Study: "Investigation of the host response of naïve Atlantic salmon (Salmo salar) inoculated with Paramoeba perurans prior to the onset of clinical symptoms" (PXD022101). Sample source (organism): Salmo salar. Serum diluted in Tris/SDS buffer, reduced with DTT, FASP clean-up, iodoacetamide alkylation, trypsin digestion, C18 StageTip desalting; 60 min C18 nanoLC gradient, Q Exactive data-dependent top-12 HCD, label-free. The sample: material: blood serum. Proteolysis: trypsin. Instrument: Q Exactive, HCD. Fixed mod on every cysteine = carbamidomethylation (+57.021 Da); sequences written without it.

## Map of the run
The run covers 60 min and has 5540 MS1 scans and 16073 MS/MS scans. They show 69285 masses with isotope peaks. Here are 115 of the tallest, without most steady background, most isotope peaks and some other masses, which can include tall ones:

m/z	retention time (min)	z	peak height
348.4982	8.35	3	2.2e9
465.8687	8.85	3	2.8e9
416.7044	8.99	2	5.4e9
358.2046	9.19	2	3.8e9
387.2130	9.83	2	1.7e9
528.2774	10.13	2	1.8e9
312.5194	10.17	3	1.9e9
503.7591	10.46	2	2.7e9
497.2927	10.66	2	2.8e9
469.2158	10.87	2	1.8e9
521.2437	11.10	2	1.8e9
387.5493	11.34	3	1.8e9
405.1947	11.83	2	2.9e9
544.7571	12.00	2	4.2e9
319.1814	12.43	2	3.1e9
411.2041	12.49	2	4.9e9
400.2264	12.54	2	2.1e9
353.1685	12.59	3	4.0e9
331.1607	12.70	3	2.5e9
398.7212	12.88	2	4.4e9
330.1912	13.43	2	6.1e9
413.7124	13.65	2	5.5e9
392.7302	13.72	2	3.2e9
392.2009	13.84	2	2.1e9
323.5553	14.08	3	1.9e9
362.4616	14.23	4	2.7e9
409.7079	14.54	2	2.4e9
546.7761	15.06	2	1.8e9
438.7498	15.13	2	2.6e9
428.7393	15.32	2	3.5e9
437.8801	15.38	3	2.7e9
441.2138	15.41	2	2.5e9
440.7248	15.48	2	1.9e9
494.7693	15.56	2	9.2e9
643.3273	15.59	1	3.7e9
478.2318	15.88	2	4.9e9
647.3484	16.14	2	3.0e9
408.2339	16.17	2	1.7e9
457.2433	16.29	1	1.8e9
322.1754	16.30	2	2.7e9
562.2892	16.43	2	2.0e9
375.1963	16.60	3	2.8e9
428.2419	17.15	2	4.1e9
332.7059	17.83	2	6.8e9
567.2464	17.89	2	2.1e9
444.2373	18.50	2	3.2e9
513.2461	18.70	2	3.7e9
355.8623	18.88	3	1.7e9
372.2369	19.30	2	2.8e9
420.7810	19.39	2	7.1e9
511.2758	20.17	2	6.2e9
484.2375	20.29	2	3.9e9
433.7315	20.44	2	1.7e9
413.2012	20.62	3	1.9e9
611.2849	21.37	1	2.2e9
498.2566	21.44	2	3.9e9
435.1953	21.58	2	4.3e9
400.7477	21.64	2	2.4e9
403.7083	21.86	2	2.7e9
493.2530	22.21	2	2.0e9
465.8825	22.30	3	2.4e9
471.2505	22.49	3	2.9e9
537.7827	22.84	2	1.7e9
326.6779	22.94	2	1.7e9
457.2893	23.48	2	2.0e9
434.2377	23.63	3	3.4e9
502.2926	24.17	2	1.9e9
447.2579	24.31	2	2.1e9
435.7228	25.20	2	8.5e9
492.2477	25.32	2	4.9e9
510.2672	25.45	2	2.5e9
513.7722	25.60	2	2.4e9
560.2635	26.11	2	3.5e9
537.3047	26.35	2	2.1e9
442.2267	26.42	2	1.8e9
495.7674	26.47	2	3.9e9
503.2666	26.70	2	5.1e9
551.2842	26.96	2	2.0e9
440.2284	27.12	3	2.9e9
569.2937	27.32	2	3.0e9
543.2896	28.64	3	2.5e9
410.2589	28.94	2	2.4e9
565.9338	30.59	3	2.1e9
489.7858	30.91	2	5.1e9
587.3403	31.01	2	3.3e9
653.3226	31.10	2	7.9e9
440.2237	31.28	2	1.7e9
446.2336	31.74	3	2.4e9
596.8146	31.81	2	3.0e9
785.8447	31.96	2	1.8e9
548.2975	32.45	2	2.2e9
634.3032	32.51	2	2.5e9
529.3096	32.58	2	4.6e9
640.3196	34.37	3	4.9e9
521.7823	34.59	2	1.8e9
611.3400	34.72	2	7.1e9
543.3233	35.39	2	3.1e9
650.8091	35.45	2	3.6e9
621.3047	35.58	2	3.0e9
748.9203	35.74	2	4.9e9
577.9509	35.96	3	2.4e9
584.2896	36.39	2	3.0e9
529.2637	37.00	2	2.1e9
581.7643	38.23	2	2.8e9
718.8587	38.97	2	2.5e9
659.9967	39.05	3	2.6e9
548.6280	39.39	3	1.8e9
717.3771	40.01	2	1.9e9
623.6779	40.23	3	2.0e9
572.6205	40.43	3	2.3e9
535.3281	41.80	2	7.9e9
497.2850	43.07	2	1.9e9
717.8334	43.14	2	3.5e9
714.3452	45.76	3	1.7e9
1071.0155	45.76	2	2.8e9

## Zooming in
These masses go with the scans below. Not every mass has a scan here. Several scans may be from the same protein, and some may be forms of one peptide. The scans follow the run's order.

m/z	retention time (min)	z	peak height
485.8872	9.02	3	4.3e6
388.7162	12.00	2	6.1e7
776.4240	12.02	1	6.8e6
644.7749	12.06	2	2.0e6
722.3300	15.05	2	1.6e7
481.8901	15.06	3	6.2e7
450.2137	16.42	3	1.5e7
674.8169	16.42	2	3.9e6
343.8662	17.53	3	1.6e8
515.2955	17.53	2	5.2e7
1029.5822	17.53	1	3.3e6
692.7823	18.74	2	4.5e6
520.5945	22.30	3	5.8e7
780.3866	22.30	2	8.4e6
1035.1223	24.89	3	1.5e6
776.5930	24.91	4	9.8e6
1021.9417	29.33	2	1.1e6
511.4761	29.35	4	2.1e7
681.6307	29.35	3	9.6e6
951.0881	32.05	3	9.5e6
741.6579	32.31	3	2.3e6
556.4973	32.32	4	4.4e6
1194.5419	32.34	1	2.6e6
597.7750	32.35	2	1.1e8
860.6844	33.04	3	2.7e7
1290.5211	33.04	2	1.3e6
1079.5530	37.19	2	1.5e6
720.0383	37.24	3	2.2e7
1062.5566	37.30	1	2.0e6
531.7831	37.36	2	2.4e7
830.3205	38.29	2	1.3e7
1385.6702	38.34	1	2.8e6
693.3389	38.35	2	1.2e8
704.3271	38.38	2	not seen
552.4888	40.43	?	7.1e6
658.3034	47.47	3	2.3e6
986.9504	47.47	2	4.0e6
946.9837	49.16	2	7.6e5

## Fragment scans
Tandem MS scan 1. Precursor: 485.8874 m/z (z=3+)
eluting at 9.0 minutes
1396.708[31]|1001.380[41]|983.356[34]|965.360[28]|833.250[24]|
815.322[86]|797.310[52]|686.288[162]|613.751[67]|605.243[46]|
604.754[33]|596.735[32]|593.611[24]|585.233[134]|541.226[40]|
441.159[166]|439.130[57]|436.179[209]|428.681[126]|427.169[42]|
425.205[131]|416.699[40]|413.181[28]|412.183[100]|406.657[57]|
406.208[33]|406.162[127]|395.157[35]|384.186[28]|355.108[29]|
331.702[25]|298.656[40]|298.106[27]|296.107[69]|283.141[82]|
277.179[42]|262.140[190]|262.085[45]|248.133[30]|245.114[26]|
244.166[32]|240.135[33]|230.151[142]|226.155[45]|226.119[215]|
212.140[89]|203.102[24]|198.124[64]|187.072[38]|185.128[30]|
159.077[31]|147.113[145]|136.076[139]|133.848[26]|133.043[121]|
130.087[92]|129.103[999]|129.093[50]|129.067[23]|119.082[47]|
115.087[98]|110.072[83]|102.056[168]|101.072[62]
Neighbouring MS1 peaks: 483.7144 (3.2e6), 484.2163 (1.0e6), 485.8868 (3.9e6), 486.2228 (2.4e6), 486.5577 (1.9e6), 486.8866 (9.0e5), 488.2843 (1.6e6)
Candidate: TKPQGEETCYDK, 0.99
Source protein: Fibronectin (LOC100380696, A0ABM3D8R4)
Peak identities: 101.072: immonium Q, 102.056: immonium E, 129.103: y1-H2O, 130.087: y1-NH3, 133.043: immonium C(cam), 136.076: immonium Y, 147.113: y1, 212.140: b2-H2O, 230.151: b2, 245.114: y2-NH3, 248.133: b5-NH3^2, 262.140: y2, 283.141: internal PQG, 412.183: internal PQGE, 425.205: y3, 439.130: internal CYD, 541.226: internal PQGEE, 585.233: y4, 604.754: y10-H2O^2, 605.243: y10-NH3^2, 613.751: y10^2, 686.288: y5, 797.310: y6-H2O, 815.322: y6, 1001.380: y8

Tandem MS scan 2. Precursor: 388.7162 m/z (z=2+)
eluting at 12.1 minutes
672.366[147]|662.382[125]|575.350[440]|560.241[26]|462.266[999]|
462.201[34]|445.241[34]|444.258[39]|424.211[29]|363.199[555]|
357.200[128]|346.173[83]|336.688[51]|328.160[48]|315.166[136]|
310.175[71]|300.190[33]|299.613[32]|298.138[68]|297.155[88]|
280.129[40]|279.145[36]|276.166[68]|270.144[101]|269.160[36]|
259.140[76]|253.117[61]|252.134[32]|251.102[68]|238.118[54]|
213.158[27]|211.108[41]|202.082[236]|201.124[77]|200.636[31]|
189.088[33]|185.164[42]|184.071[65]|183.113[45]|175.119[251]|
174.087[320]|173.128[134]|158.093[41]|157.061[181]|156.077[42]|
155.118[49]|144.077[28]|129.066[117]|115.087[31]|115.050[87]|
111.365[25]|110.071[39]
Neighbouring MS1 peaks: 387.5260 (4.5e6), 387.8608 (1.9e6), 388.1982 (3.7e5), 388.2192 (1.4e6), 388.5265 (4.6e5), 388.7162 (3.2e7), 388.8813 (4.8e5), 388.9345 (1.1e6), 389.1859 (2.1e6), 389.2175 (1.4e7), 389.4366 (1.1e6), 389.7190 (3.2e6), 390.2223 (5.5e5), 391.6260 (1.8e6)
Candidate: NSLVSTR, 0.99
Source protein: Fibronectin (LOC100380696, A0ABM3D8R4)
Peak identities: 158.093: y1-NH3, 173.128: internal SL-CO, 174.087: a2, 175.119: y1, 183.113: internal SL-H2O, 184.071: b2-H2O, 185.164: internal LV-CO, 189.088: internal ST, 201.124: internal SL, 202.082: b2, 213.158: internal LV, 259.140: y2-NH3, 276.166: y2, 297.155: b3-H2O, 298.138: b3-NH3, 300.190: internal SLV, 315.166: b3, 346.173: y3-NH3, 363.199: y3, 444.258: y4-H2O, 445.241: y4-NH3, 462.266: y4, 575.350: y5, 662.382: y6

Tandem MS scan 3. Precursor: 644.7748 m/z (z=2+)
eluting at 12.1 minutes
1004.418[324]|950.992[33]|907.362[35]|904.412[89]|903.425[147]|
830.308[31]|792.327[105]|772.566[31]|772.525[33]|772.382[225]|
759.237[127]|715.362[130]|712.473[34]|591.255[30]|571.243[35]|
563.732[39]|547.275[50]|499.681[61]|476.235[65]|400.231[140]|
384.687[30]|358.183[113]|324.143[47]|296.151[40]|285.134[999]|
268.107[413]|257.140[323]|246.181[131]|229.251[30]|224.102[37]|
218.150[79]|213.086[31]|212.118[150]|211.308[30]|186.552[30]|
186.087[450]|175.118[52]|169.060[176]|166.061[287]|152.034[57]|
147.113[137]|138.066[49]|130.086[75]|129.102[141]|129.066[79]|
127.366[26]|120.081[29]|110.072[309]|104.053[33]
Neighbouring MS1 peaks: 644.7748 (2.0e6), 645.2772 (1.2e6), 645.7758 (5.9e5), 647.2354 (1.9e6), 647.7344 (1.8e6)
Candidate: FHPDSNDDDVK, 0.99
Source protein: a variant or close relative of Fibronectin (LOC100380696, A0ABM3D8R4)
Peak identities: 110.072: immonium H, 120.081: immonium F, 129.102: y1-H2O, 130.086: y1-NH3, 147.113: y1, 213.086: internal PD, 246.181: y2, 257.140: a2, 285.134: b2, 476.235: y4, 571.243: y10^2, 591.255: y5, 792.327: y7, 907.362: y8, 1004.418: y9

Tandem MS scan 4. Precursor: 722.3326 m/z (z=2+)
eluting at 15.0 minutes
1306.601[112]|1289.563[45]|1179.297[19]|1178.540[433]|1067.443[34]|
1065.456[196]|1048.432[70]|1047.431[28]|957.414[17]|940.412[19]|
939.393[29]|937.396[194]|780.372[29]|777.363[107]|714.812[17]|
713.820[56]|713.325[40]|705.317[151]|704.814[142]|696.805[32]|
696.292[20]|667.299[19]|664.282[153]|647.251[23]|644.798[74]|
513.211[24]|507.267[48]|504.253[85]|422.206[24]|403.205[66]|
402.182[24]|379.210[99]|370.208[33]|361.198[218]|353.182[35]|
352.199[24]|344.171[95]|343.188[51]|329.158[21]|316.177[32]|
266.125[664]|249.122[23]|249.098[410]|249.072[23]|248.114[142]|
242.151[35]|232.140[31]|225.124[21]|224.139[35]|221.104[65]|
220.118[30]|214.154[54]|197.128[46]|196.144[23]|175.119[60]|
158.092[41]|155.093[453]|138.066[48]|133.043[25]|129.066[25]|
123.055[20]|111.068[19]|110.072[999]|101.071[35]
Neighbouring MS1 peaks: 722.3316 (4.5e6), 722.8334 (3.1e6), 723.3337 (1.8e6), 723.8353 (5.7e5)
Candidate: HQLQCLCTGNGR, 0.99
Source protein: Fibronectin (LOC100380696, A0ABM3D8R4)
Peak identities: 101.071: immonium Q, 110.072: immonium H, 133.043: immonium C(cam), 158.092: y1-NH3, 175.119: y1, 214.154: internal QL-CO, 232.140: y2, 242.151: internal QL, 248.114: b2-H2O, 249.098: b2-NH3, 266.125: b2, 329.158: y3-NH3, 361.198: b3-H2O, 370.208: internal QLQ, 379.210: b3, 402.182: internal LQC, 403.205: y4, 504.253: y5, 507.267: b4, 644.798: y11-H2O^2, 647.251: y6-NH3, 664.282: y6, 667.299: b5, 713.325: p-H2O^2, 713.820: p-NH3^2, 777.363: y7, 937.396: y8, 940.412: b7, 1048.432: y9-NH3, 1065.456: y9, 1178.540: y10, 1289.563: y11-NH3, 1306.601: y11

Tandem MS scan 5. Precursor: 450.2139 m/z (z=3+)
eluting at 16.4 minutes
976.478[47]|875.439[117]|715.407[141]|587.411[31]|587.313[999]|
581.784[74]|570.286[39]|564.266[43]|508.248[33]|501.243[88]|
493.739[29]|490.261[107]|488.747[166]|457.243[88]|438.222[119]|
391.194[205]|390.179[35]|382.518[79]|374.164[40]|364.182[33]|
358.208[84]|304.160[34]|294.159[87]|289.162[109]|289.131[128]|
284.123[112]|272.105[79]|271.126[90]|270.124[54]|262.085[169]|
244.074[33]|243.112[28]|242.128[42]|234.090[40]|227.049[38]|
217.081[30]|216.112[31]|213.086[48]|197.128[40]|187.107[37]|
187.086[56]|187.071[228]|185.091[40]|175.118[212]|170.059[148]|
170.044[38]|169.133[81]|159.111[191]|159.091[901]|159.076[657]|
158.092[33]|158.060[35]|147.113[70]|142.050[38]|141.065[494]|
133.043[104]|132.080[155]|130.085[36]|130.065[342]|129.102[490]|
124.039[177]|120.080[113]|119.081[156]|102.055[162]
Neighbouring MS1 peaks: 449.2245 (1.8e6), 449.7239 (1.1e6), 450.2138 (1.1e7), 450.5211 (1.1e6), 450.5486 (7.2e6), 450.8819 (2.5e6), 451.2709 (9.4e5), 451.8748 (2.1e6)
Candidate: GEWTCKPVSER, 0.99
Source protein: Fibronectin (LOC100380696, A0ABM3D8R4)
Peak identities: 102.055: immonium E, 133.043: immonium C(cam), 158.092: y1-NH3, 159.076: a2, 159.091: immonium W, 159.111: internal VS-CO, 169.133: internal PV-CO, 175.118: y1, 187.071: b2, 187.107: internal VS, 197.128: internal PV, 217.081: internal SE, 234.090: internal TC-CO, 244.074: internal TC-H2O, 262.085: internal TC, 289.131: internal CK, 294.159: y5^2, 304.160: y2, 358.208: y6^2, 374.164: y3-NH3, 390.179: internal TCK, 391.194: y3, 438.222: y7^2, 488.747: y8^2, 490.261: y4, 570.286: y5-NH3, 581.784: y9^2, 587.313: y5, 715.407: y6, 875.439: y7, 976.478: y8

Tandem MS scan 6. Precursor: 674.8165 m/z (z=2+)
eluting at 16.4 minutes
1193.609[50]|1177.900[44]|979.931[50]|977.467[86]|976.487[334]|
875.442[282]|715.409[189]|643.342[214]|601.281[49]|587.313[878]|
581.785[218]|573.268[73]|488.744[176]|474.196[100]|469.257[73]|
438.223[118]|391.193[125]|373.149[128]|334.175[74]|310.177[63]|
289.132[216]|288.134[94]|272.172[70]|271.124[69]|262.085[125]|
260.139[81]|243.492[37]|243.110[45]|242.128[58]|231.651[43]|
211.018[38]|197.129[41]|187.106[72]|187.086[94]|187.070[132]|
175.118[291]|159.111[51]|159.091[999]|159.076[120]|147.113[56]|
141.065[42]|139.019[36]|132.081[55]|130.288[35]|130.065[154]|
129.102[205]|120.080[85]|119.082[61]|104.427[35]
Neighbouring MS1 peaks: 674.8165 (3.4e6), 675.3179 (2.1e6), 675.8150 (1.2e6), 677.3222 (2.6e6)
The same neutral mass as scan 5, in a different charge state and at about the same time. The peaks in common include scan 5's y3, y5, y6, y7, y7^2, y8, y8^2 and y9^2.
Candidate: GEWTCKPVSER, 0.99
Source protein: Fibronectin (LOC100380696, A0ABM3D8R4)
Peak identities: 159.076: a2, 159.091: immonium W, 159.111: internal VS-CO, 175.118: y1, 187.070: b2, 187.106: internal VS, 197.129: internal PV, 260.139: internal WT-CO, 262.085: internal TC, 288.134: internal WT, 289.132: internal CK, 373.149: b3, 391.193: y3, 438.223: y7^2, 474.196: b4, 488.744: y8^2, 573.268: y9-NH3^2, 581.785: y9^2, 587.313: y5, 715.409: y6, 875.442: y7, 976.487: y8

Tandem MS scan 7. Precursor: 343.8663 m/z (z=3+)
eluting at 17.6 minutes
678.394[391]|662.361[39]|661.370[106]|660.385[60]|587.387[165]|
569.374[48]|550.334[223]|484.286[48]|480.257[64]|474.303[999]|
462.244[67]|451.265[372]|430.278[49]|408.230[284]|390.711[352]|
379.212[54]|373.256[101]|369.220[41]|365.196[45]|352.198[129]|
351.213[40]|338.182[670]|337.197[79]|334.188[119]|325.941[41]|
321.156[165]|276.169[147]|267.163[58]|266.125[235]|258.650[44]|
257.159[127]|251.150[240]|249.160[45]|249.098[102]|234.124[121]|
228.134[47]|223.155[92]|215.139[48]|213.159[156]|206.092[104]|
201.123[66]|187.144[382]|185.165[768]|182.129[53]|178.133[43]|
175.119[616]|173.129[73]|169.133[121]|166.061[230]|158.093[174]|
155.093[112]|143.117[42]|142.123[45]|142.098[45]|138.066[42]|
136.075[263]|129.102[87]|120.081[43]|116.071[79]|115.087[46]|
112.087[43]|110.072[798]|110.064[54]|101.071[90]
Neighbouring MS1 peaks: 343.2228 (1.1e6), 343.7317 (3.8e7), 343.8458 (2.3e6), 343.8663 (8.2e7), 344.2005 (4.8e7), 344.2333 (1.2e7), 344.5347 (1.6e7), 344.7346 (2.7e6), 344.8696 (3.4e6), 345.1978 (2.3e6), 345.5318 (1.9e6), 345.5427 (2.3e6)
Candidate: TIHQVLYR, 0.99
Source protein: Fibronectin (LOC100380696, A0ABM3D8R4)
Peak identities: 101.071: immonium Q, 110.072: immonium H, 112.087: immonium R-NH3, 136.075: immonium Y, 158.093: y1-NH3, 175.119: y1, 185.165: internal VL-CO, 187.144: a2, 213.159: internal VL, 215.139: b2, 223.155: internal IH-CO, 228.134: internal QV, 251.150: internal IH, 266.125: internal HQ, 321.156: y2-NH3, 334.188: b3-H2O, 338.182: y2, 352.198: b3, 365.196: internal HQV, 379.212: internal IHQ, 408.230: y6^2, 451.265: y3, 462.244: b4-H2O, 480.257: b4, 550.334: y4, 661.370: y5-NH3, 678.394: y5

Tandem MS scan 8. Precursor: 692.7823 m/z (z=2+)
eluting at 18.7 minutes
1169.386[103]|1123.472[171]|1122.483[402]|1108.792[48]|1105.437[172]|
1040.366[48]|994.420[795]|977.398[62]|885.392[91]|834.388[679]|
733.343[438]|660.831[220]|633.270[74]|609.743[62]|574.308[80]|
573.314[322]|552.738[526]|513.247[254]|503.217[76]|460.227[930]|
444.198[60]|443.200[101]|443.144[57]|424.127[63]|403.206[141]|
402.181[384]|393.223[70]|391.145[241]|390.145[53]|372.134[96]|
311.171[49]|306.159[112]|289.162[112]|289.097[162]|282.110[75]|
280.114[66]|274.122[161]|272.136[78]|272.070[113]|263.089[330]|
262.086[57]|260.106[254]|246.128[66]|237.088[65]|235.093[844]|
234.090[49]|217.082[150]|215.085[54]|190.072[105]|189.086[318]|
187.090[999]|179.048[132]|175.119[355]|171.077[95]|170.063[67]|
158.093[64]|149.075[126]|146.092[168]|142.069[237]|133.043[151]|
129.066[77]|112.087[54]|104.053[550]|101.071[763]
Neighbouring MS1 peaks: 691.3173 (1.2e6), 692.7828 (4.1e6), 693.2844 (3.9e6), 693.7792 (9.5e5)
Candidate: MMQCTCLGNNR, 0.99
Source protein: a variant or close relative of Fibronectin (LOC100380696, A0ABM3D8R4)
Peak identities: 101.071: immonium Q, 104.053: immonium M, 112.087: immonium R-NH3, 133.043: immonium C(cam), 158.093: y1-NH3, 175.119: y1, 234.090: internal CT-CO, 235.093: a2, 246.128: internal CL-CO, 260.106: internal MQ, 262.086: internal CT, 263.089: b2, 272.136: y2-NH3, 274.122: internal CL, 289.097: internal QC, 289.162: y2, 372.134: internal QCT-H2O, 390.145: internal QCT, 391.145: b3, 403.206: y3, 443.200: y4-NH3, 460.227: y4, 552.738: y9-H2O^2, 573.314: y5, 733.343: y6, 834.388: y7, 977.398: y8-NH3, 994.420: y8, 1122.483: y9

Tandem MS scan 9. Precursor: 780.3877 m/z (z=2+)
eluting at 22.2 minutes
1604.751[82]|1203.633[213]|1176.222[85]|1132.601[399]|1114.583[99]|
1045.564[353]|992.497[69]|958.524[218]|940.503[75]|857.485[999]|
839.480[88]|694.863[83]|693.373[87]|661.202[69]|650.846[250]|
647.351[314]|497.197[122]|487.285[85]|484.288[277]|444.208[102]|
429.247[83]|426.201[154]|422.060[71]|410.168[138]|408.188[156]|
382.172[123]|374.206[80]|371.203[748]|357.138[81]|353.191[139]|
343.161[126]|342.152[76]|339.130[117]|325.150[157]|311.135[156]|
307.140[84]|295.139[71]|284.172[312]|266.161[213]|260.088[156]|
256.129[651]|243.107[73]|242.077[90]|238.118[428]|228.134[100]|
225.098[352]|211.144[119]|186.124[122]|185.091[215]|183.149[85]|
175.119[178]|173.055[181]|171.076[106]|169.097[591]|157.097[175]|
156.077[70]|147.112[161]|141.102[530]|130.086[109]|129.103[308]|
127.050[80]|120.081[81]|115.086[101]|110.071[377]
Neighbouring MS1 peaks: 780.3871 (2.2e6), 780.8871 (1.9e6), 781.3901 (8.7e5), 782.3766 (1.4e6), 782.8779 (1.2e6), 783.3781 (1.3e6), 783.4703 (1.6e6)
Candidate: GDSPASSTPIYISHK, 0.99
Source protein: a variant or close relative of Fibronectin (LOC100380696, A0ABM3D8R4)
Peak identities: 110.071: immonium H, 129.103: y1-H2O, 130.086: y1-NH3, 141.102: internal PA-CO, 147.112: y1, 157.097: internal SP-CO, 169.097: internal PA, 173.055: b2, 183.149: internal PI-CO, 185.091: internal SP, 211.144: internal PI, 225.098: internal SH, 238.118: internal SPA-H2O, 242.077: b3-H2O, 256.129: internal SPA, 260.088: b3, 266.161: y2-H2O, 284.172: y2, 339.130: b4-H2O, 343.161: internal SPAS, 353.191: y3-H2O, 357.138: b4, 371.203: y3, 374.206: internal PIY, 410.168: b5-H2O, 429.247: y7^2, 444.208: internal PASST, 484.288: y4, 497.197: b6-H2O, 647.351: y5, 650.846: y12^2, 839.480: y7-H2O, 857.485: y7, 958.524: y8, 1045.564: y9, 1114.583: y10-H2O, 1132.601: y10, 1203.633: y11

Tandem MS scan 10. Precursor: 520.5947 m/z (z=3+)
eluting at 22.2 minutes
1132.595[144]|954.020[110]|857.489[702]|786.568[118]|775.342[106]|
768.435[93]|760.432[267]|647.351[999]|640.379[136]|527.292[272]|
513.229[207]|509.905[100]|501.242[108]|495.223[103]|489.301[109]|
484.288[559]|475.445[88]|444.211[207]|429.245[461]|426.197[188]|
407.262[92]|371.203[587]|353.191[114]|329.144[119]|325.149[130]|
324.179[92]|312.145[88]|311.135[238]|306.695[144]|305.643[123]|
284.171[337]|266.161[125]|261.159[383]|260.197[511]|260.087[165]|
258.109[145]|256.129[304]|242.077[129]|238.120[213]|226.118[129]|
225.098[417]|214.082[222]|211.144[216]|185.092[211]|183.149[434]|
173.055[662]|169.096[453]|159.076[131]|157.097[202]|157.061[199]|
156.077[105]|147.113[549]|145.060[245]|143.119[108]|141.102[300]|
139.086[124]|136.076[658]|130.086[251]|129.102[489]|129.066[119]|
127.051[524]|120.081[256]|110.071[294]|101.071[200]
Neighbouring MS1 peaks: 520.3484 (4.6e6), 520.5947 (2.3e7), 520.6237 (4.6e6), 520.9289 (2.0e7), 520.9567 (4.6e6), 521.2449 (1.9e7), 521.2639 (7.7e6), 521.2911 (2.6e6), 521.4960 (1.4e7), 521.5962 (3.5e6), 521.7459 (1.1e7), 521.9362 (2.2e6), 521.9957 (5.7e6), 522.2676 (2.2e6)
Same neutral mass as scan 9, in a different charge state and at about the same time. Shared peaks include that scan's y1, y2, y3, y4, y5, y7, y7^2 and y10.
Candidate: GDSPASSTPIYISHK, 0.98
Source protein: a variant or close relative of Fibronectin (LOC100380696, A0ABM3D8R4)
Peak identities: 110.071: immonium H, 129.102: y1-H2O, 130.086: y1-NH3, 136.076: immonium Y, 141.102: internal PA-CO, 145.060: a2, 147.113: y1, 157.097: internal SP-CO, 159.076: internal AS, 169.096: internal PA, 173.055: b2, 183.149: internal PI-CO, 185.092: internal SP, 211.144: internal PI, 225.098: internal SH, 238.120: internal SPA-H2O, 242.077: b3-H2O, 256.129: internal SPA, 260.087: b3, 266.161: y2-H2O, 284.171: y2, 324.179: y5^2, 353.191: y3-H2O, 371.203: y3, 429.245: y7^2, 444.211: internal PASST, 484.288: y4, 501.242: internal YISH, 647.351: y5, 760.432: y6, 857.489: y7, 1132.595: y10

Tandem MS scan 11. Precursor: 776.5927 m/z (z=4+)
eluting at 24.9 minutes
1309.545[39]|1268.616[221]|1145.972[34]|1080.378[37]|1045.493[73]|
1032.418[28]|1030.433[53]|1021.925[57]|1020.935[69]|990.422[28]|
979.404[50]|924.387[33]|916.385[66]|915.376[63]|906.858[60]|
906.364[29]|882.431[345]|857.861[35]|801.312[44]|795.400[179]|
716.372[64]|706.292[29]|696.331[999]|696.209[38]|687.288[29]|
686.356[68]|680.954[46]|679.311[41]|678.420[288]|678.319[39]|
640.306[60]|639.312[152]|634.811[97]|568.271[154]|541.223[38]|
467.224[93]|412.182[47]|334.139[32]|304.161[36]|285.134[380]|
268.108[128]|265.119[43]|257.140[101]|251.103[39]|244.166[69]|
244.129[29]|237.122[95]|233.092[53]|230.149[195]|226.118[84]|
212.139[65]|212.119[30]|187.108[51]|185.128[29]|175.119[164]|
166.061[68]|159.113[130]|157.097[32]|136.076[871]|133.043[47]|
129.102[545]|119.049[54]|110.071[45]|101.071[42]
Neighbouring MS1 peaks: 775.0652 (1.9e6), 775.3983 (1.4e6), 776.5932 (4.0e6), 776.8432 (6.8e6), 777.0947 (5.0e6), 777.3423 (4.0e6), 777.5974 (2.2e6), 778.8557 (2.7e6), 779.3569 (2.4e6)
Candidate: TKPQGEETCYDKYNDQTYSVGATYER, 0.98
Source protein: Fibronectin (LOC100380696, A0ABM3D8R4)
Peak identities: 101.071: immonium Q, 129.102: internal VG-CO, 133.043: immonium C(cam), 136.076: immonium Y, 157.097: internal VG, 159.113: internal SV-CO, 175.119: y1, 187.108: internal SV, 212.139: b2-H2O, 226.118: internal PQ, 230.149: b2, 233.092: internal YS-H2O, 237.122: internal TY-CO, 244.129: internal DK, 251.103: internal YS, 265.119: internal TY, 304.161: y2, 412.182: internal PQGE, 467.224: y3, 541.223: internal PQGEE, 568.271: y4, 639.312: y5, 678.319: y6-H2O, 679.311: y6-NH3, 696.331: y6, 795.400: y7, 882.431: y8, 915.376: b15^2, 979.404: b16^2, 1020.935: b17-H2O^2, 1045.493: y9, 1145.972: b19-H2O^2, 1309.545: b11

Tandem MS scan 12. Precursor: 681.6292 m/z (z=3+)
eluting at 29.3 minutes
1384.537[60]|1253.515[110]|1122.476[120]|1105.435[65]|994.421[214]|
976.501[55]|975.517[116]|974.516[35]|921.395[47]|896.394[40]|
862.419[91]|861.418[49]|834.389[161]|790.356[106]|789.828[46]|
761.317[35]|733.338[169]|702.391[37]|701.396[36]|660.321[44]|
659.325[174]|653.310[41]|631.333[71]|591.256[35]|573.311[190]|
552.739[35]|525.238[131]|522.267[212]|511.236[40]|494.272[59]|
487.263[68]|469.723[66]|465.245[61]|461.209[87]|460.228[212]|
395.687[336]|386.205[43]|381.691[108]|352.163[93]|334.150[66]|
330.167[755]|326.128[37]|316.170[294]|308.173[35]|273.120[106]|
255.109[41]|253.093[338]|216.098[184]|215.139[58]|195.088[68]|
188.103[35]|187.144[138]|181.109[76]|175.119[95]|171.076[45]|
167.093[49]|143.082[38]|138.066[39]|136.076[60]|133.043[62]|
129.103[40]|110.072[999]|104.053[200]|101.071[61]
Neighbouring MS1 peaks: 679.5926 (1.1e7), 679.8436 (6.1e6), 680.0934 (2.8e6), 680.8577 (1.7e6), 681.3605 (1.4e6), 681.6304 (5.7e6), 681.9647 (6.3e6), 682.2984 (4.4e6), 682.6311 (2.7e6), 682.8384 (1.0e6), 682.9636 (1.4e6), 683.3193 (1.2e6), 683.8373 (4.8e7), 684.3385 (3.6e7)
Relative to scan 8, this peptide measures about 658.32 Da heavier. Recurring here: scan 8's y1, y4, y5, y6, y7, y8 and y9. Shifted by that mass: that scan's b2 to 921.395 (b8 here).
Candidate: HDVLGHMMQCTCLGNNR, 0.99
Source protein: a variant or close relative of Fibronectin (LOC100380696, A0ABM3D8R4)
Peak identities: 101.071: immonium Q, 104.053: immonium M, 110.072: immonium H, 133.043: immonium C(cam), 167.093: internal GH-CO, 175.119: y1, 195.088: internal GH, 253.093: b2, 308.173: internal LGH, 326.128: internal GHM, 330.167: b6^2, 334.150: b3-H2O, 352.163: b3, 395.687: b7^2, 460.228: y4, 461.209: b8^2, 465.245: b4, 494.272: a5, 522.267: b5, 525.238: b9^2, 552.739: y9-H2O^2, 573.311: y5, 631.333: a6, 659.325: b6, 733.338: y6, 761.317: y12^2, 789.828: y13^2, 790.356: b7, 834.389: y7, 921.395: b8, 994.421: y8, 1122.476: y9, 1253.515: y10

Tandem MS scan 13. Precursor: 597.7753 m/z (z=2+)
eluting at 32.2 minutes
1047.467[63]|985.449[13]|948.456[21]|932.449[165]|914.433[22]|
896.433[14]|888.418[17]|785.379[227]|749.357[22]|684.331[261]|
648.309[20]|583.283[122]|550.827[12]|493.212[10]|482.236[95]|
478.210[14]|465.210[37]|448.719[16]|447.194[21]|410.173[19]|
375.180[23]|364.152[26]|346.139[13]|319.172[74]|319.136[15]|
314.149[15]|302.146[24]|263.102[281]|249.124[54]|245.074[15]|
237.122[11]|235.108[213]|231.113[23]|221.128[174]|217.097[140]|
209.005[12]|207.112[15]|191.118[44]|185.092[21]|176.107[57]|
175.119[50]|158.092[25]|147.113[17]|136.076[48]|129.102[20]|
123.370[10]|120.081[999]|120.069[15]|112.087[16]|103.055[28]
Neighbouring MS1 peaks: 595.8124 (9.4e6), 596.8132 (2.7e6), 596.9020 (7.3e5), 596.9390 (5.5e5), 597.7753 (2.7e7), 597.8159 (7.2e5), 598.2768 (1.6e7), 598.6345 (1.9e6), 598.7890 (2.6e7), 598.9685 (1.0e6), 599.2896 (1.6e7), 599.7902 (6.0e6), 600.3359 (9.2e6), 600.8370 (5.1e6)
Candidate: FDFTTTYGSR, 0.99
Source protein: a variant or close relative of Fibronectin (LOC100380696, A0ABM3D8R4)
Peak identities: 112.087: immonium R-NH3, 120.081: immonium F, 136.076: immonium Y, 158.092: y1-NH3, 175.119: y1, 221.128: internal FT-CO, 231.113: internal FT-H2O, 235.108: a2, 249.124: internal FT, 263.102: b2, 302.146: y3-NH3, 319.172: y3, 346.139: internal DFT-H2O, 364.152: internal DFT, 410.173: b3, 465.210: y4-NH3, 482.236: y4, 493.212: b4-H2O, 583.283: y5, 684.331: y6, 785.379: y7, 914.433: y8-H2O, 932.449: y8, 1047.467: y9

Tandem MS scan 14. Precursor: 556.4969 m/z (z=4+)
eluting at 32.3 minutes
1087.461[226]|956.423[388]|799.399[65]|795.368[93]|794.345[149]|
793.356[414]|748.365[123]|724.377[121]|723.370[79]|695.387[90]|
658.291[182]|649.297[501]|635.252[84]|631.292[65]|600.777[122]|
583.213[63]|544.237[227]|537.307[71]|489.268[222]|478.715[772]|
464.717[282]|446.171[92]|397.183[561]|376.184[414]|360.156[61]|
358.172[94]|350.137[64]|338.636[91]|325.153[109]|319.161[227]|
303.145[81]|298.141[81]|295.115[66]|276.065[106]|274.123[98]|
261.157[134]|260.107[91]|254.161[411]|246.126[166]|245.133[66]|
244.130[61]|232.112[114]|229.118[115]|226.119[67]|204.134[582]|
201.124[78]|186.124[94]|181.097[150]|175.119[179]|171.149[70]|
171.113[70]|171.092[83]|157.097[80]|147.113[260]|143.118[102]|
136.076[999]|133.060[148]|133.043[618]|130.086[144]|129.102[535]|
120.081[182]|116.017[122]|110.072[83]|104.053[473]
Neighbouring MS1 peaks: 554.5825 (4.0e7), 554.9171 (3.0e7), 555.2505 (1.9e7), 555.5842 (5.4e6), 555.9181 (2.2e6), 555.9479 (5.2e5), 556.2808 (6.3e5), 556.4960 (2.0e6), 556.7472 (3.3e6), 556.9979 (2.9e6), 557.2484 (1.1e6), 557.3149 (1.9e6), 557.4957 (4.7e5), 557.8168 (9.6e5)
Candidate: RPHETGDYMLDCVCLGN[Deamidated]GK, 0.99
Source protein: Fibronectin (LOC100380696, A0ABM3D8R4)
Peak identities: 104.053: immonium M, 110.072: immonium H, 129.102: y1-H2O, 130.086: y1-NH3, 133.043: immonium C(cam), 136.076: immonium Y, 143.118: internal LG-CO, 147.113: y1, 171.113: internal LG, 186.124: y2-H2O, 201.124: internal LD-CO, 204.134: y2, 229.118: internal LD, 232.112: internal CV-CO, 245.133: internal ML, 246.126: internal CL-CO, 254.161: b2, 260.107: internal CV, 274.123: internal CL, 276.065: internal DC, 319.161: y3, 325.153: y6^2, 358.172: y4-H2O, 360.156: internal MLD, 376.184: y4, 397.183: b7^2, 446.171: internal CLGN[Deamidated], 478.715: b8^2, 489.268: y5, 544.237: b9^2, 600.777: b10^2, 649.297: y6, 658.291: b11^2, 748.365: y7, 793.356: b7, 956.423: b8, 1087.461: b9

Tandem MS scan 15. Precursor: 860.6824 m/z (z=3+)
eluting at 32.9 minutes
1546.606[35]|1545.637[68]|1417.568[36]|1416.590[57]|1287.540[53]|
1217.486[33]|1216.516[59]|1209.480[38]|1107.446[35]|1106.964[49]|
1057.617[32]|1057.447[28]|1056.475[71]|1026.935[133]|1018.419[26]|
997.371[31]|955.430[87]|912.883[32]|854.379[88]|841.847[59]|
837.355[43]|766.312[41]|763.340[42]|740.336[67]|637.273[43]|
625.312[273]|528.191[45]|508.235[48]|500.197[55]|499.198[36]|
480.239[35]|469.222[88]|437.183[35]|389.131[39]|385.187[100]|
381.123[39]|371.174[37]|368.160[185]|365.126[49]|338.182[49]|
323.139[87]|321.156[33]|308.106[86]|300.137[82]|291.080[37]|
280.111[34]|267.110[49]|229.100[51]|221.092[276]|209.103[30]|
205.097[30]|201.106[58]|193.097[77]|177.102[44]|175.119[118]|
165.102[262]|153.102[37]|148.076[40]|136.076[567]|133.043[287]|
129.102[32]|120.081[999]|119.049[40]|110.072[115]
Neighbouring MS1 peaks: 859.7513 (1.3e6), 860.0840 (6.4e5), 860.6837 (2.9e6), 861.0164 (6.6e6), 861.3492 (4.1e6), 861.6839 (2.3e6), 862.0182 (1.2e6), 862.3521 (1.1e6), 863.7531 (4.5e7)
Candidate: YGFCPMAAHEEACTTNDGVMYR, 0.99
Source protein: Fibronectin (LOC100380696, A0ABM3D8R4)
Peak identities: 110.072: immonium H, 120.081: immonium F, 133.043: immonium C(cam), 136.076: immonium Y, 175.119: y1, 177.102: internal GF-CO, 193.097: a2, 201.106: internal PM-CO, 205.097: internal GF, 209.103: internal AH, 221.092: b2, 229.100: internal PM, 267.110: internal HE, 280.111: internal FC-CO, 300.137: internal PMA, 308.106: internal FC, 321.156: y2-NH3, 338.182: y2, 365.126: internal GFC, 368.160: b3, 371.174: internal PMAA, 389.131: internal CPM, 469.222: y3, 500.197: a4, 508.235: internal PMAAH, 528.191: b4, 625.312: y5, 637.273: internal PMAAHE, 740.336: y6, 837.355: y7-NH3, 841.847: y14^2, 854.379: y7, 912.883: y16^2, 955.430: y8, 1018.419: y18-NH3^2, 1026.935: y18^2, 1056.475: y9, 1216.516: y10, 1287.540: y11, 1416.590: y12, 1545.637: y13

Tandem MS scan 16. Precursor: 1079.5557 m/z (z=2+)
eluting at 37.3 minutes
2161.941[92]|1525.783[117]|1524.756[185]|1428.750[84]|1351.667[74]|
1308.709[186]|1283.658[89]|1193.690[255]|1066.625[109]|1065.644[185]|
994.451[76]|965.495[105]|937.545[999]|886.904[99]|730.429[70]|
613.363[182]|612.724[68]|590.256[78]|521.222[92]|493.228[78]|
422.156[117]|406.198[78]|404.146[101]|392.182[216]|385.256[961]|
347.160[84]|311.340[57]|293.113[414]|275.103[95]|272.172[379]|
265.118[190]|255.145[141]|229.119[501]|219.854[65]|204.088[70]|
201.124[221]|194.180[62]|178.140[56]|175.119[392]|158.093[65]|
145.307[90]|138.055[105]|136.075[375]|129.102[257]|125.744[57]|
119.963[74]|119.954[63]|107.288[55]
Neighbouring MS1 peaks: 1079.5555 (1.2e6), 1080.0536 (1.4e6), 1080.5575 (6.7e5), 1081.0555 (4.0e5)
Candidate: VEYELSEDGAKPQVLDLPR, 0.99
Source protein: Fibronectin (LOC100380696, A0ABM3D8R4)
Peak identities: 136.075: immonium Y, 158.093: y1-NH3, 175.119: y1, 201.124: a2, 229.119: b2, 255.145: y2-NH3, 265.118: internal EY-CO, 272.172: y2, 275.103: internal EY-H2O, 293.113: internal EY, 385.256: y3, 392.182: b3, 404.146: internal EYE-H2O, 406.198: internal YEL, 422.156: internal EYE, 493.228: a4, 521.222: b4, 613.363: y5, 937.545: y8, 965.495: y17^2, 1065.644: y9, 1193.690: y11, 1308.709: y12

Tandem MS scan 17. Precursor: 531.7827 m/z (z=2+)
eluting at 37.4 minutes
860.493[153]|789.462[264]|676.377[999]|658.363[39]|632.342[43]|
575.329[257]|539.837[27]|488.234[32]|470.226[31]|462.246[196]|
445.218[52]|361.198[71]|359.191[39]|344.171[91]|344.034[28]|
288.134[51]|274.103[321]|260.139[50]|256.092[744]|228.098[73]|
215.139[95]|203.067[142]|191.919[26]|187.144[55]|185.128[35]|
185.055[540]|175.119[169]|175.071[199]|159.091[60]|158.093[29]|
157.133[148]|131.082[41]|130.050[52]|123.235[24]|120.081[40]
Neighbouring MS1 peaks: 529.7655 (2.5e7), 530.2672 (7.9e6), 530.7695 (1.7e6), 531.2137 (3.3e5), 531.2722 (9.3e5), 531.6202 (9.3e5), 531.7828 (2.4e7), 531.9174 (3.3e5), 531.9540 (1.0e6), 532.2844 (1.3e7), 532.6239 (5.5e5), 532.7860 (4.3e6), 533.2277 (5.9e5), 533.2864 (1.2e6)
Candidate: DSAITLTWR, 0.99
Source protein: a variant or close relative of Fibronectin (LOC100380696, A0ABM3D8R4)
Peak identities: 157.133: internal AI-CO, 158.093: y1-NH3, 159.091: immonium W, 175.071: a2, 175.119: y1, 185.055: b2-H2O, 185.128: internal AI, 187.144: internal IT-CO, 203.067: b2, 215.139: internal IT, 256.092: b3-H2O, 260.139: internal TW-CO, 274.103: b3, 288.134: internal TW, 344.171: y2-NH3, 361.198: y2, 445.218: y3-NH3, 462.246: y3, 470.226: b5-H2O, 488.234: b5, 575.329: y4, 658.363: y5-H2O, 676.377: y5, 789.462: y6, 860.493: y7

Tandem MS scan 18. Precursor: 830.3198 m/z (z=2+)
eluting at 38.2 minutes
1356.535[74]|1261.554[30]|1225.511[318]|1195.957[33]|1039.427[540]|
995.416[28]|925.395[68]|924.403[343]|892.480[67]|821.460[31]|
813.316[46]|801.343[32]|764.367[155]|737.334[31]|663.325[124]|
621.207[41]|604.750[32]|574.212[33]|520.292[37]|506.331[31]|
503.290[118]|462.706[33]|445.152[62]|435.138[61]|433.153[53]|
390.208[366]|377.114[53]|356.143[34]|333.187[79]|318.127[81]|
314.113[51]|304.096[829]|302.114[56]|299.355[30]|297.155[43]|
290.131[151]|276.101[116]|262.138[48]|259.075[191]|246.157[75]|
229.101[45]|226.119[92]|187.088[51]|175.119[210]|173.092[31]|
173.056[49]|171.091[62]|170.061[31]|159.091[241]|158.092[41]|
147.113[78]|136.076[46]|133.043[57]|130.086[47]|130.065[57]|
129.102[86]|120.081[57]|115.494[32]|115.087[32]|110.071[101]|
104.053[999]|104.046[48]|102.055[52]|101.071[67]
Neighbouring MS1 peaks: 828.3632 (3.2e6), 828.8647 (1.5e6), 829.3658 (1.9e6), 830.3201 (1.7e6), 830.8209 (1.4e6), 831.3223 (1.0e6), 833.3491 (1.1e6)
Candidate: DGMMWDCTCIGSAR, 0.99
Source protein: Fibronectin (LOC100380696, A0ABM3D8R4)
Peak identities: 104.053: immonium M, 133.043: immonium C(cam), 158.092: y1-NH3, 159.091: immonium W, 173.056: b2, 175.119: y1, 246.157: y2, 276.101: a3, 290.131: internal MW-CO, 302.114: internal WD, 304.096: b3, 318.127: internal MW, 333.187: y3, 377.114: internal DCT, 390.208: y4, 433.153: internal MWD, 435.138: b4, 462.706: y8^2, 503.290: y5, 604.750: y10-NH3^2, 621.207: b5, 663.325: y6, 764.367: y7, 924.403: y8, 1039.427: y9, 1225.511: y10, 1356.535: y11

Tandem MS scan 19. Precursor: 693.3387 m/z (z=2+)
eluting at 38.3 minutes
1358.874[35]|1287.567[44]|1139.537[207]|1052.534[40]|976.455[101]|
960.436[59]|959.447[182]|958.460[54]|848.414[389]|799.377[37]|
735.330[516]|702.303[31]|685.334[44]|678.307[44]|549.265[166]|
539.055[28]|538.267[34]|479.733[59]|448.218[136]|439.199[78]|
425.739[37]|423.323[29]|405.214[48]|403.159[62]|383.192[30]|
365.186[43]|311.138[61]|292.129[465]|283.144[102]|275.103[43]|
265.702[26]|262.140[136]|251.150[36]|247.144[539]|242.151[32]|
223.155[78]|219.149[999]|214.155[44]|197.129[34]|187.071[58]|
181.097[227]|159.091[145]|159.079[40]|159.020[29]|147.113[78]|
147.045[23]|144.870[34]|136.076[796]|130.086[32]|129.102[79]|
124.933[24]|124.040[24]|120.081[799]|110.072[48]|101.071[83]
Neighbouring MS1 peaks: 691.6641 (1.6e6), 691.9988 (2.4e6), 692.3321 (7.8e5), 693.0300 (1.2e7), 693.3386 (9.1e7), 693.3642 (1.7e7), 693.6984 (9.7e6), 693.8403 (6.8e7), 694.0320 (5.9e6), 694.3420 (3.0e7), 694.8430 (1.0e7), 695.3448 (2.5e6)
Candidate: VFYQIGETWDK, 0.99
Source protein: Fibronectin (LOC100380696, A0ABM3D8R4)
Peak identities: 101.071: immonium Q, 120.081: immonium F, 129.102: y1-H2O, 130.086: y1-NH3, 136.076: immonium Y, 147.113: y1, 159.091: immonium W, 187.071: internal GE, 214.155: internal QI-CO, 219.149: a2, 242.151: internal QI, 247.144: b2, 262.140: y2, 283.144: internal FY-CO, 292.129: internal YQ, 311.138: internal FY, 403.159: internal TWD, 405.214: internal YQI, 439.199: internal FYQ, 448.218: y3, 479.733: y8-H2O^2, 538.267: b4, 549.265: y4, 678.307: y5, 735.330: y6, 848.414: y7, 958.460: y8-H2O, 959.447: y8-NH3, 1139.537: y9

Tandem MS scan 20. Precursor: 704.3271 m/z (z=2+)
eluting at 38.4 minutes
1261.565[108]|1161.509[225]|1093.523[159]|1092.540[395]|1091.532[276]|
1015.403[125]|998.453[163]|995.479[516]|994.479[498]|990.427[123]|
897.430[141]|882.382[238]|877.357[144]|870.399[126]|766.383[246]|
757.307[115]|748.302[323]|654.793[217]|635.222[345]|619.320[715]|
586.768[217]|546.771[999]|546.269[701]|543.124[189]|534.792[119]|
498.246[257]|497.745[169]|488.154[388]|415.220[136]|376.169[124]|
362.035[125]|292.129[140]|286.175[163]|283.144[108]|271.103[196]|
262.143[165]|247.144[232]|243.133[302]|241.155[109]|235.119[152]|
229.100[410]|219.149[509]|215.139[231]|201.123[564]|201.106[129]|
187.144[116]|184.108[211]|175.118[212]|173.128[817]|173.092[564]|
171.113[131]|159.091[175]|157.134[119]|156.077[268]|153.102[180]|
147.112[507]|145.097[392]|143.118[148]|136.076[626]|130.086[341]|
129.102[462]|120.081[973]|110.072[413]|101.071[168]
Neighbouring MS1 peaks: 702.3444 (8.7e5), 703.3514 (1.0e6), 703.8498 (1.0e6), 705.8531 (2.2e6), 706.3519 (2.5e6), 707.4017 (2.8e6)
Against scan 19, this peptide measures about 21.98 Da heavier. The peaks in common include scan 19's b2, y1 and y2. Shifted by that mass: that scan's y6 to 757.307, y7 to 870.399, y9 to 1161.509.
Candidate: VFYQIGETWDK, carrying a sodium ion in place of a proton (+21.982 Da) at an undetermined site, 0.75 / other, 0.25
Source protein: Fibronectin (LOC100380696, A0ABM3D8R4), if the peptide is right
Peak identities: 101.071: immonium Q, 120.081: immonium F, 129.102: y1-H2O, 130.086: y1-NH3, 136.076: immonium Y, 147.112: y1, 159.091: immonium W, 219.149: a2, 247.144: b2, 262.143: y2, 654.793: y10^2, 757.307: y6, 870.399: y7, 998.453: y8, 1161.509: y9, 1261.565: b10

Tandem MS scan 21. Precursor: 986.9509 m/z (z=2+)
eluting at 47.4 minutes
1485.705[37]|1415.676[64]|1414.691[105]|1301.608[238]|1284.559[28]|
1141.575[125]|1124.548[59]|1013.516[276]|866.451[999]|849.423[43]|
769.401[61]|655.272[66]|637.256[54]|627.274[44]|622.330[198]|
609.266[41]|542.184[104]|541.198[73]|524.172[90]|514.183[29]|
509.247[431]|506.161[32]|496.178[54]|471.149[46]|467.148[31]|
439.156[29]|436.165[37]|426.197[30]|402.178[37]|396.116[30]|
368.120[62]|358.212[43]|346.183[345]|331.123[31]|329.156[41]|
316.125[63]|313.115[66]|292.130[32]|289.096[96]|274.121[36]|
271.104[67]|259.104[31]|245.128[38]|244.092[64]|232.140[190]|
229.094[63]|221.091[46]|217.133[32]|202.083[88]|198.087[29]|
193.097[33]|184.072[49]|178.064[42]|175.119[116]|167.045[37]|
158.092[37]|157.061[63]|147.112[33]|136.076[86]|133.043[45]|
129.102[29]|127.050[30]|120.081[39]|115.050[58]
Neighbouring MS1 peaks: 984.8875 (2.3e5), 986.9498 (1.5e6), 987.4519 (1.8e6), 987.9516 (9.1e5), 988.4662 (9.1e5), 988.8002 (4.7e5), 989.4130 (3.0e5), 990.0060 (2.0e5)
Candidate: GGNSN[Deamidated]GALCQFPFLYNGR, 0.95
Source protein: Fibronectin (LOC100380696, A0ABM3D8R4)
Peak identities: 115.050: b2, 120.081: immonium F, 133.043: immonium C(cam), 136.076: immonium Y, 158.092: y1-NH3, 175.119: y1, 184.072: internal NS-H2O, 202.083: internal NS, 217.133: internal FP-CO, 229.094: b3, 232.140: y2, 244.092: internal N[Deamidated]GA, 245.128: internal FP, 259.104: internal GNS, 274.121: internal LC, 289.096: internal CQ, 316.125: b4, 329.156: y3-NH3, 331.123: internal SN[Deamidated]GA, 346.183: y3, 358.212: internal PFL, 402.178: internal LCQ, 436.165: internal CQF, 471.149: b6-NH3, 509.247: y4, 541.198: b7-H2O, 542.184: b7-NH3, 622.330: y5, 655.272: b8-NH3, 769.401: y6, 849.423: y7-NH3, 866.451: y7, 1013.516: y8, 1124.548: y9-NH3, 1141.575: y9, 1301.608: y10, 1414.691: y11

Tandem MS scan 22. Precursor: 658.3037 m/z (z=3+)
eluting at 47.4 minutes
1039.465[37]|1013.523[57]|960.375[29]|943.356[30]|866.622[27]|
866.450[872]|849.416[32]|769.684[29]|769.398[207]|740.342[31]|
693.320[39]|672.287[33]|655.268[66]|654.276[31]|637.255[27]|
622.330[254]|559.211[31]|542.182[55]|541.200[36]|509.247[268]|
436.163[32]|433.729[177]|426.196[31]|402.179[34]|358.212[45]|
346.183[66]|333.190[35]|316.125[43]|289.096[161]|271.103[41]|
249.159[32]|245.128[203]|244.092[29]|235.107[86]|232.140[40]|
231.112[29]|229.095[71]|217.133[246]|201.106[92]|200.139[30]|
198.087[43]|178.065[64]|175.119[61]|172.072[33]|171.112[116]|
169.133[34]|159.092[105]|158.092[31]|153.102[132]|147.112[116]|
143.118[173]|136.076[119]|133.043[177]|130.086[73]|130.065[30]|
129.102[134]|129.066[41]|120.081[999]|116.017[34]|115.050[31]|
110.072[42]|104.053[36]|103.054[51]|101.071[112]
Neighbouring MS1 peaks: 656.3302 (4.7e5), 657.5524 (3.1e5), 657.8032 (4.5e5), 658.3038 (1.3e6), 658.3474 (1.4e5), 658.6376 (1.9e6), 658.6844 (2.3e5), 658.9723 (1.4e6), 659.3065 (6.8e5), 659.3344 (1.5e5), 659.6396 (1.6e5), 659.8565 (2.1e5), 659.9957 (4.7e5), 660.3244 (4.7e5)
The same neutral mass as scan 21, at another charge and at about the same time. Shared peaks include scan 21's y1, y2, y3, y4, y5, y6, y7 and y8.
Candidate: GGNSN[Deamidated]GALCQFPFLYNGR, 0.95
Source protein: Fibronectin (LOC100380696, A0ABM3D8R4)
Peak identities: 101.071: immonium Q, 115.050: b2, 120.081: immonium F, 129.066: internal GA, 133.043: immonium C(cam), 136.076: immonium Y, 158.092: y1-NH3, 172.072: internal GN, 175.119: y1, 217.133: internal FP-CO, 229.095: b3, 232.140: y2, 244.092: internal N[Deamidated]GA, 245.128: internal FP, 289.096: internal CQ, 316.125: b4, 346.183: y3, 358.212: internal PFL, 402.179: internal LCQ, 433.729: y7^2, 436.163: internal CQF, 509.247: y4, 541.200: b7-H2O, 542.182: b7-NH3, 559.211: b7, 622.330: y5, 655.268: b8-NH3, 672.287: b8, 769.398: y6, 866.450: y7, 943.356: b10-NH3, 960.375: b10, 1013.523: y8

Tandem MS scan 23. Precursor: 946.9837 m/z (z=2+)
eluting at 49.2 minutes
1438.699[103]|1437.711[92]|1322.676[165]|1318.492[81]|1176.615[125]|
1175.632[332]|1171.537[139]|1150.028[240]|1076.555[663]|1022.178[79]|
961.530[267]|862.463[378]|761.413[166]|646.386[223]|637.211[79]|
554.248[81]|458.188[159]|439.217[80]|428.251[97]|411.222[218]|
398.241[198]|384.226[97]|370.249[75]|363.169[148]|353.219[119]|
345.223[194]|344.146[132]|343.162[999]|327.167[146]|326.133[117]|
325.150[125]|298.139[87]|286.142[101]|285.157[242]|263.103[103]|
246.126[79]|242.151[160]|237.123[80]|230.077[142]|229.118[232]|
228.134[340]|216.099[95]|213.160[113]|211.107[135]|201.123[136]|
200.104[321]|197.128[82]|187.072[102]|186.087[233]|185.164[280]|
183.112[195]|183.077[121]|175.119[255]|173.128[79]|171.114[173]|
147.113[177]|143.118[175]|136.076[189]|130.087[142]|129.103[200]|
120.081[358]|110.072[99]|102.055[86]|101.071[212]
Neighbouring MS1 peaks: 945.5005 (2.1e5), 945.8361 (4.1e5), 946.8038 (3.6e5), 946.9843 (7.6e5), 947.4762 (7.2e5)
Candidate: LNDLDFVDVTDTTVGLR, 0.99
Source protein: a variant or close relative of Fibronectin (LOC100380696, A0ABM3D8R4)
Peak identities: 120.081: immonium F, 143.118: internal GL-CO, 171.114: internal GL, 173.128: internal VT-CO, 175.119: y1, 183.112: internal VT-H2O, 201.123: internal VT, 211.107: b2-NH3, 228.134: b2, 229.118: internal DL, 230.077: internal ND, 263.103: internal DF, 325.150: b3-H2O, 326.133: b3-NH3, 343.162: b3, 344.146: internal DLD, 345.223: y3, 439.217: b4-NH3, 458.188: internal NDLD, 554.248: b5-NH3, 646.386: y6, 761.413: y7, 862.463: y8, 961.530: y9, 1076.555: y10, 1175.632: y11, 1322.676: y12, 1437.711: y13

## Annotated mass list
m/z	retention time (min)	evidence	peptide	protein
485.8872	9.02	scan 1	TKPQGEETCYDK	Fibronectin (A0ABM3D8R4)
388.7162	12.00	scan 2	NSLVSTR	Fibronectin (A0ABM3D8R4)
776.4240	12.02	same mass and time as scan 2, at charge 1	NSLVSTR	Fibronectin (A0ABM3D8R4)
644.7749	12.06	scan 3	FHPDSNDDDVK	a variant or close relative of Fibronectin (A0ABM3D8R4)
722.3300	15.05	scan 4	HQLQCLCTGNGR	Fibronectin (A0ABM3D8R4)
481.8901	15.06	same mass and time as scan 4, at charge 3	HQLQCLCTGNGR	Fibronectin (A0ABM3D8R4)
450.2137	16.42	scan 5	GEWTCKPVSER	Fibronectin (A0ABM3D8R4)
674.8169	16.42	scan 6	GEWTCKPVSER	Fibronectin (A0ABM3D8R4)
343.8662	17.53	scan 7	TIHQVLYR	Fibronectin (A0ABM3D8R4)
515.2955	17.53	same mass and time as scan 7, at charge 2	TIHQVLYR	Fibronectin (A0ABM3D8R4)
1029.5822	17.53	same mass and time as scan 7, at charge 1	TIHQVLYR	Fibronectin (A0ABM3D8R4)
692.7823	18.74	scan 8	MMQCTCLGNNR	a variant or close relative of Fibronectin (A0ABM3D8R4)
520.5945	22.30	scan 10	GDSPASSTPIYISHK	a variant or close relative of Fibronectin (A0ABM3D8R4)
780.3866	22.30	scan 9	GDSPASSTPIYISHK	a variant or close relative of Fibronectin (A0ABM3D8R4)
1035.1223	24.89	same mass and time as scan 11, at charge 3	TKPQGEETCYDKYNDQTYSVGATYER	Fibronectin (A0ABM3D8R4)
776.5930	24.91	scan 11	TKPQGEETCYDKYNDQTYSVGATYER	Fibronectin (A0ABM3D8R4)
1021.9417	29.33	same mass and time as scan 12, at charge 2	HDVLGHMMQCTCLGNNR	a variant or close relative of Fibronectin (A0ABM3D8R4)
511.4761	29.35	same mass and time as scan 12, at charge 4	HDVLGHMMQCTCLGNNR	a variant or close relative of Fibronectin (A0ABM3D8R4)
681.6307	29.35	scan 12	HDVLGHMMQCTCLGNNR	a variant or close relative of Fibronectin (A0ABM3D8R4)
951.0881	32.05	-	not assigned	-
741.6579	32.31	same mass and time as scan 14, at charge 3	RPHETGDYMLDCVCLGN[Deamidated]GK	Fibronectin (A0ABM3D8R4)
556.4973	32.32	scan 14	RPHETGDYMLDCVCLGN[Deamidated]GK	Fibronectin (A0ABM3D8R4)
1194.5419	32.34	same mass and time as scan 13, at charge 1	FDFTTTYGSR	a variant or close relative of Fibronectin (A0ABM3D8R4)
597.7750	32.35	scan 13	FDFTTTYGSR	a variant or close relative of Fibronectin (A0ABM3D8R4)
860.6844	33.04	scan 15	YGFCPMAAHEEACTTNDGVMYR	Fibronectin (A0ABM3D8R4)
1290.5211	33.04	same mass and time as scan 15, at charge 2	YGFCPMAAHEEACTTNDGVMYR	Fibronectin (A0ABM3D8R4)
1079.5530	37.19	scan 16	VEYELSEDGAKPQVLDLPR	Fibronectin (A0ABM3D8R4)
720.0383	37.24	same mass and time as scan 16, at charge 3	VEYELSEDGAKPQVLDLPR	Fibronectin (A0ABM3D8R4)
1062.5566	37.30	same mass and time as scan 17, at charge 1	DSAITLTWR	a variant or close relative of Fibronectin (A0ABM3D8R4)
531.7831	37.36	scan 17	DSAITLTWR	a variant or close relative of Fibronectin (A0ABM3D8R4)
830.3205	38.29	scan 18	DGMMWDCTCIGSAR	Fibronectin (A0ABM3D8R4)
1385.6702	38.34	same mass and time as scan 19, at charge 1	VFYQIGETWDK	Fibronectin (A0ABM3D8R4)
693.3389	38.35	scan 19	VFYQIGETWDK	Fibronectin (A0ABM3D8R4)
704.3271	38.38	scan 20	VFYQIGETWDK, carrying a sodium ion in place of a proton (+21.982 Da) at an undetermined site (uncertain)	Fibronectin (A0ABM3D8R4), if the peptide is right
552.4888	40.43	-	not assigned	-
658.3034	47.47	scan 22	GGNSN[Deamidated]GALCQFPFLYNGR	Fibronectin (A0ABM3D8R4)
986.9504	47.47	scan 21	GGNSN[Deamidated]GALCQFPFLYNGR	Fibronectin (A0ABM3D8R4)
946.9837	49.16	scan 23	LNDLDFVDVTDTTVGLR	a variant or close relative of Fibronectin (A0ABM3D8R4)

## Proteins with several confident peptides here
- Scans 1, 2, 3, 4, 5, 6, 7, 8, 9, 10, 11, 12, 13, 14, 15, 16, 17, 18, 19, 21, 22 and 23: 19 peptides of Fibronectin (LOC100380696, A0ABM3D8R4) or of its close relatives. Scan 20 may belong here too.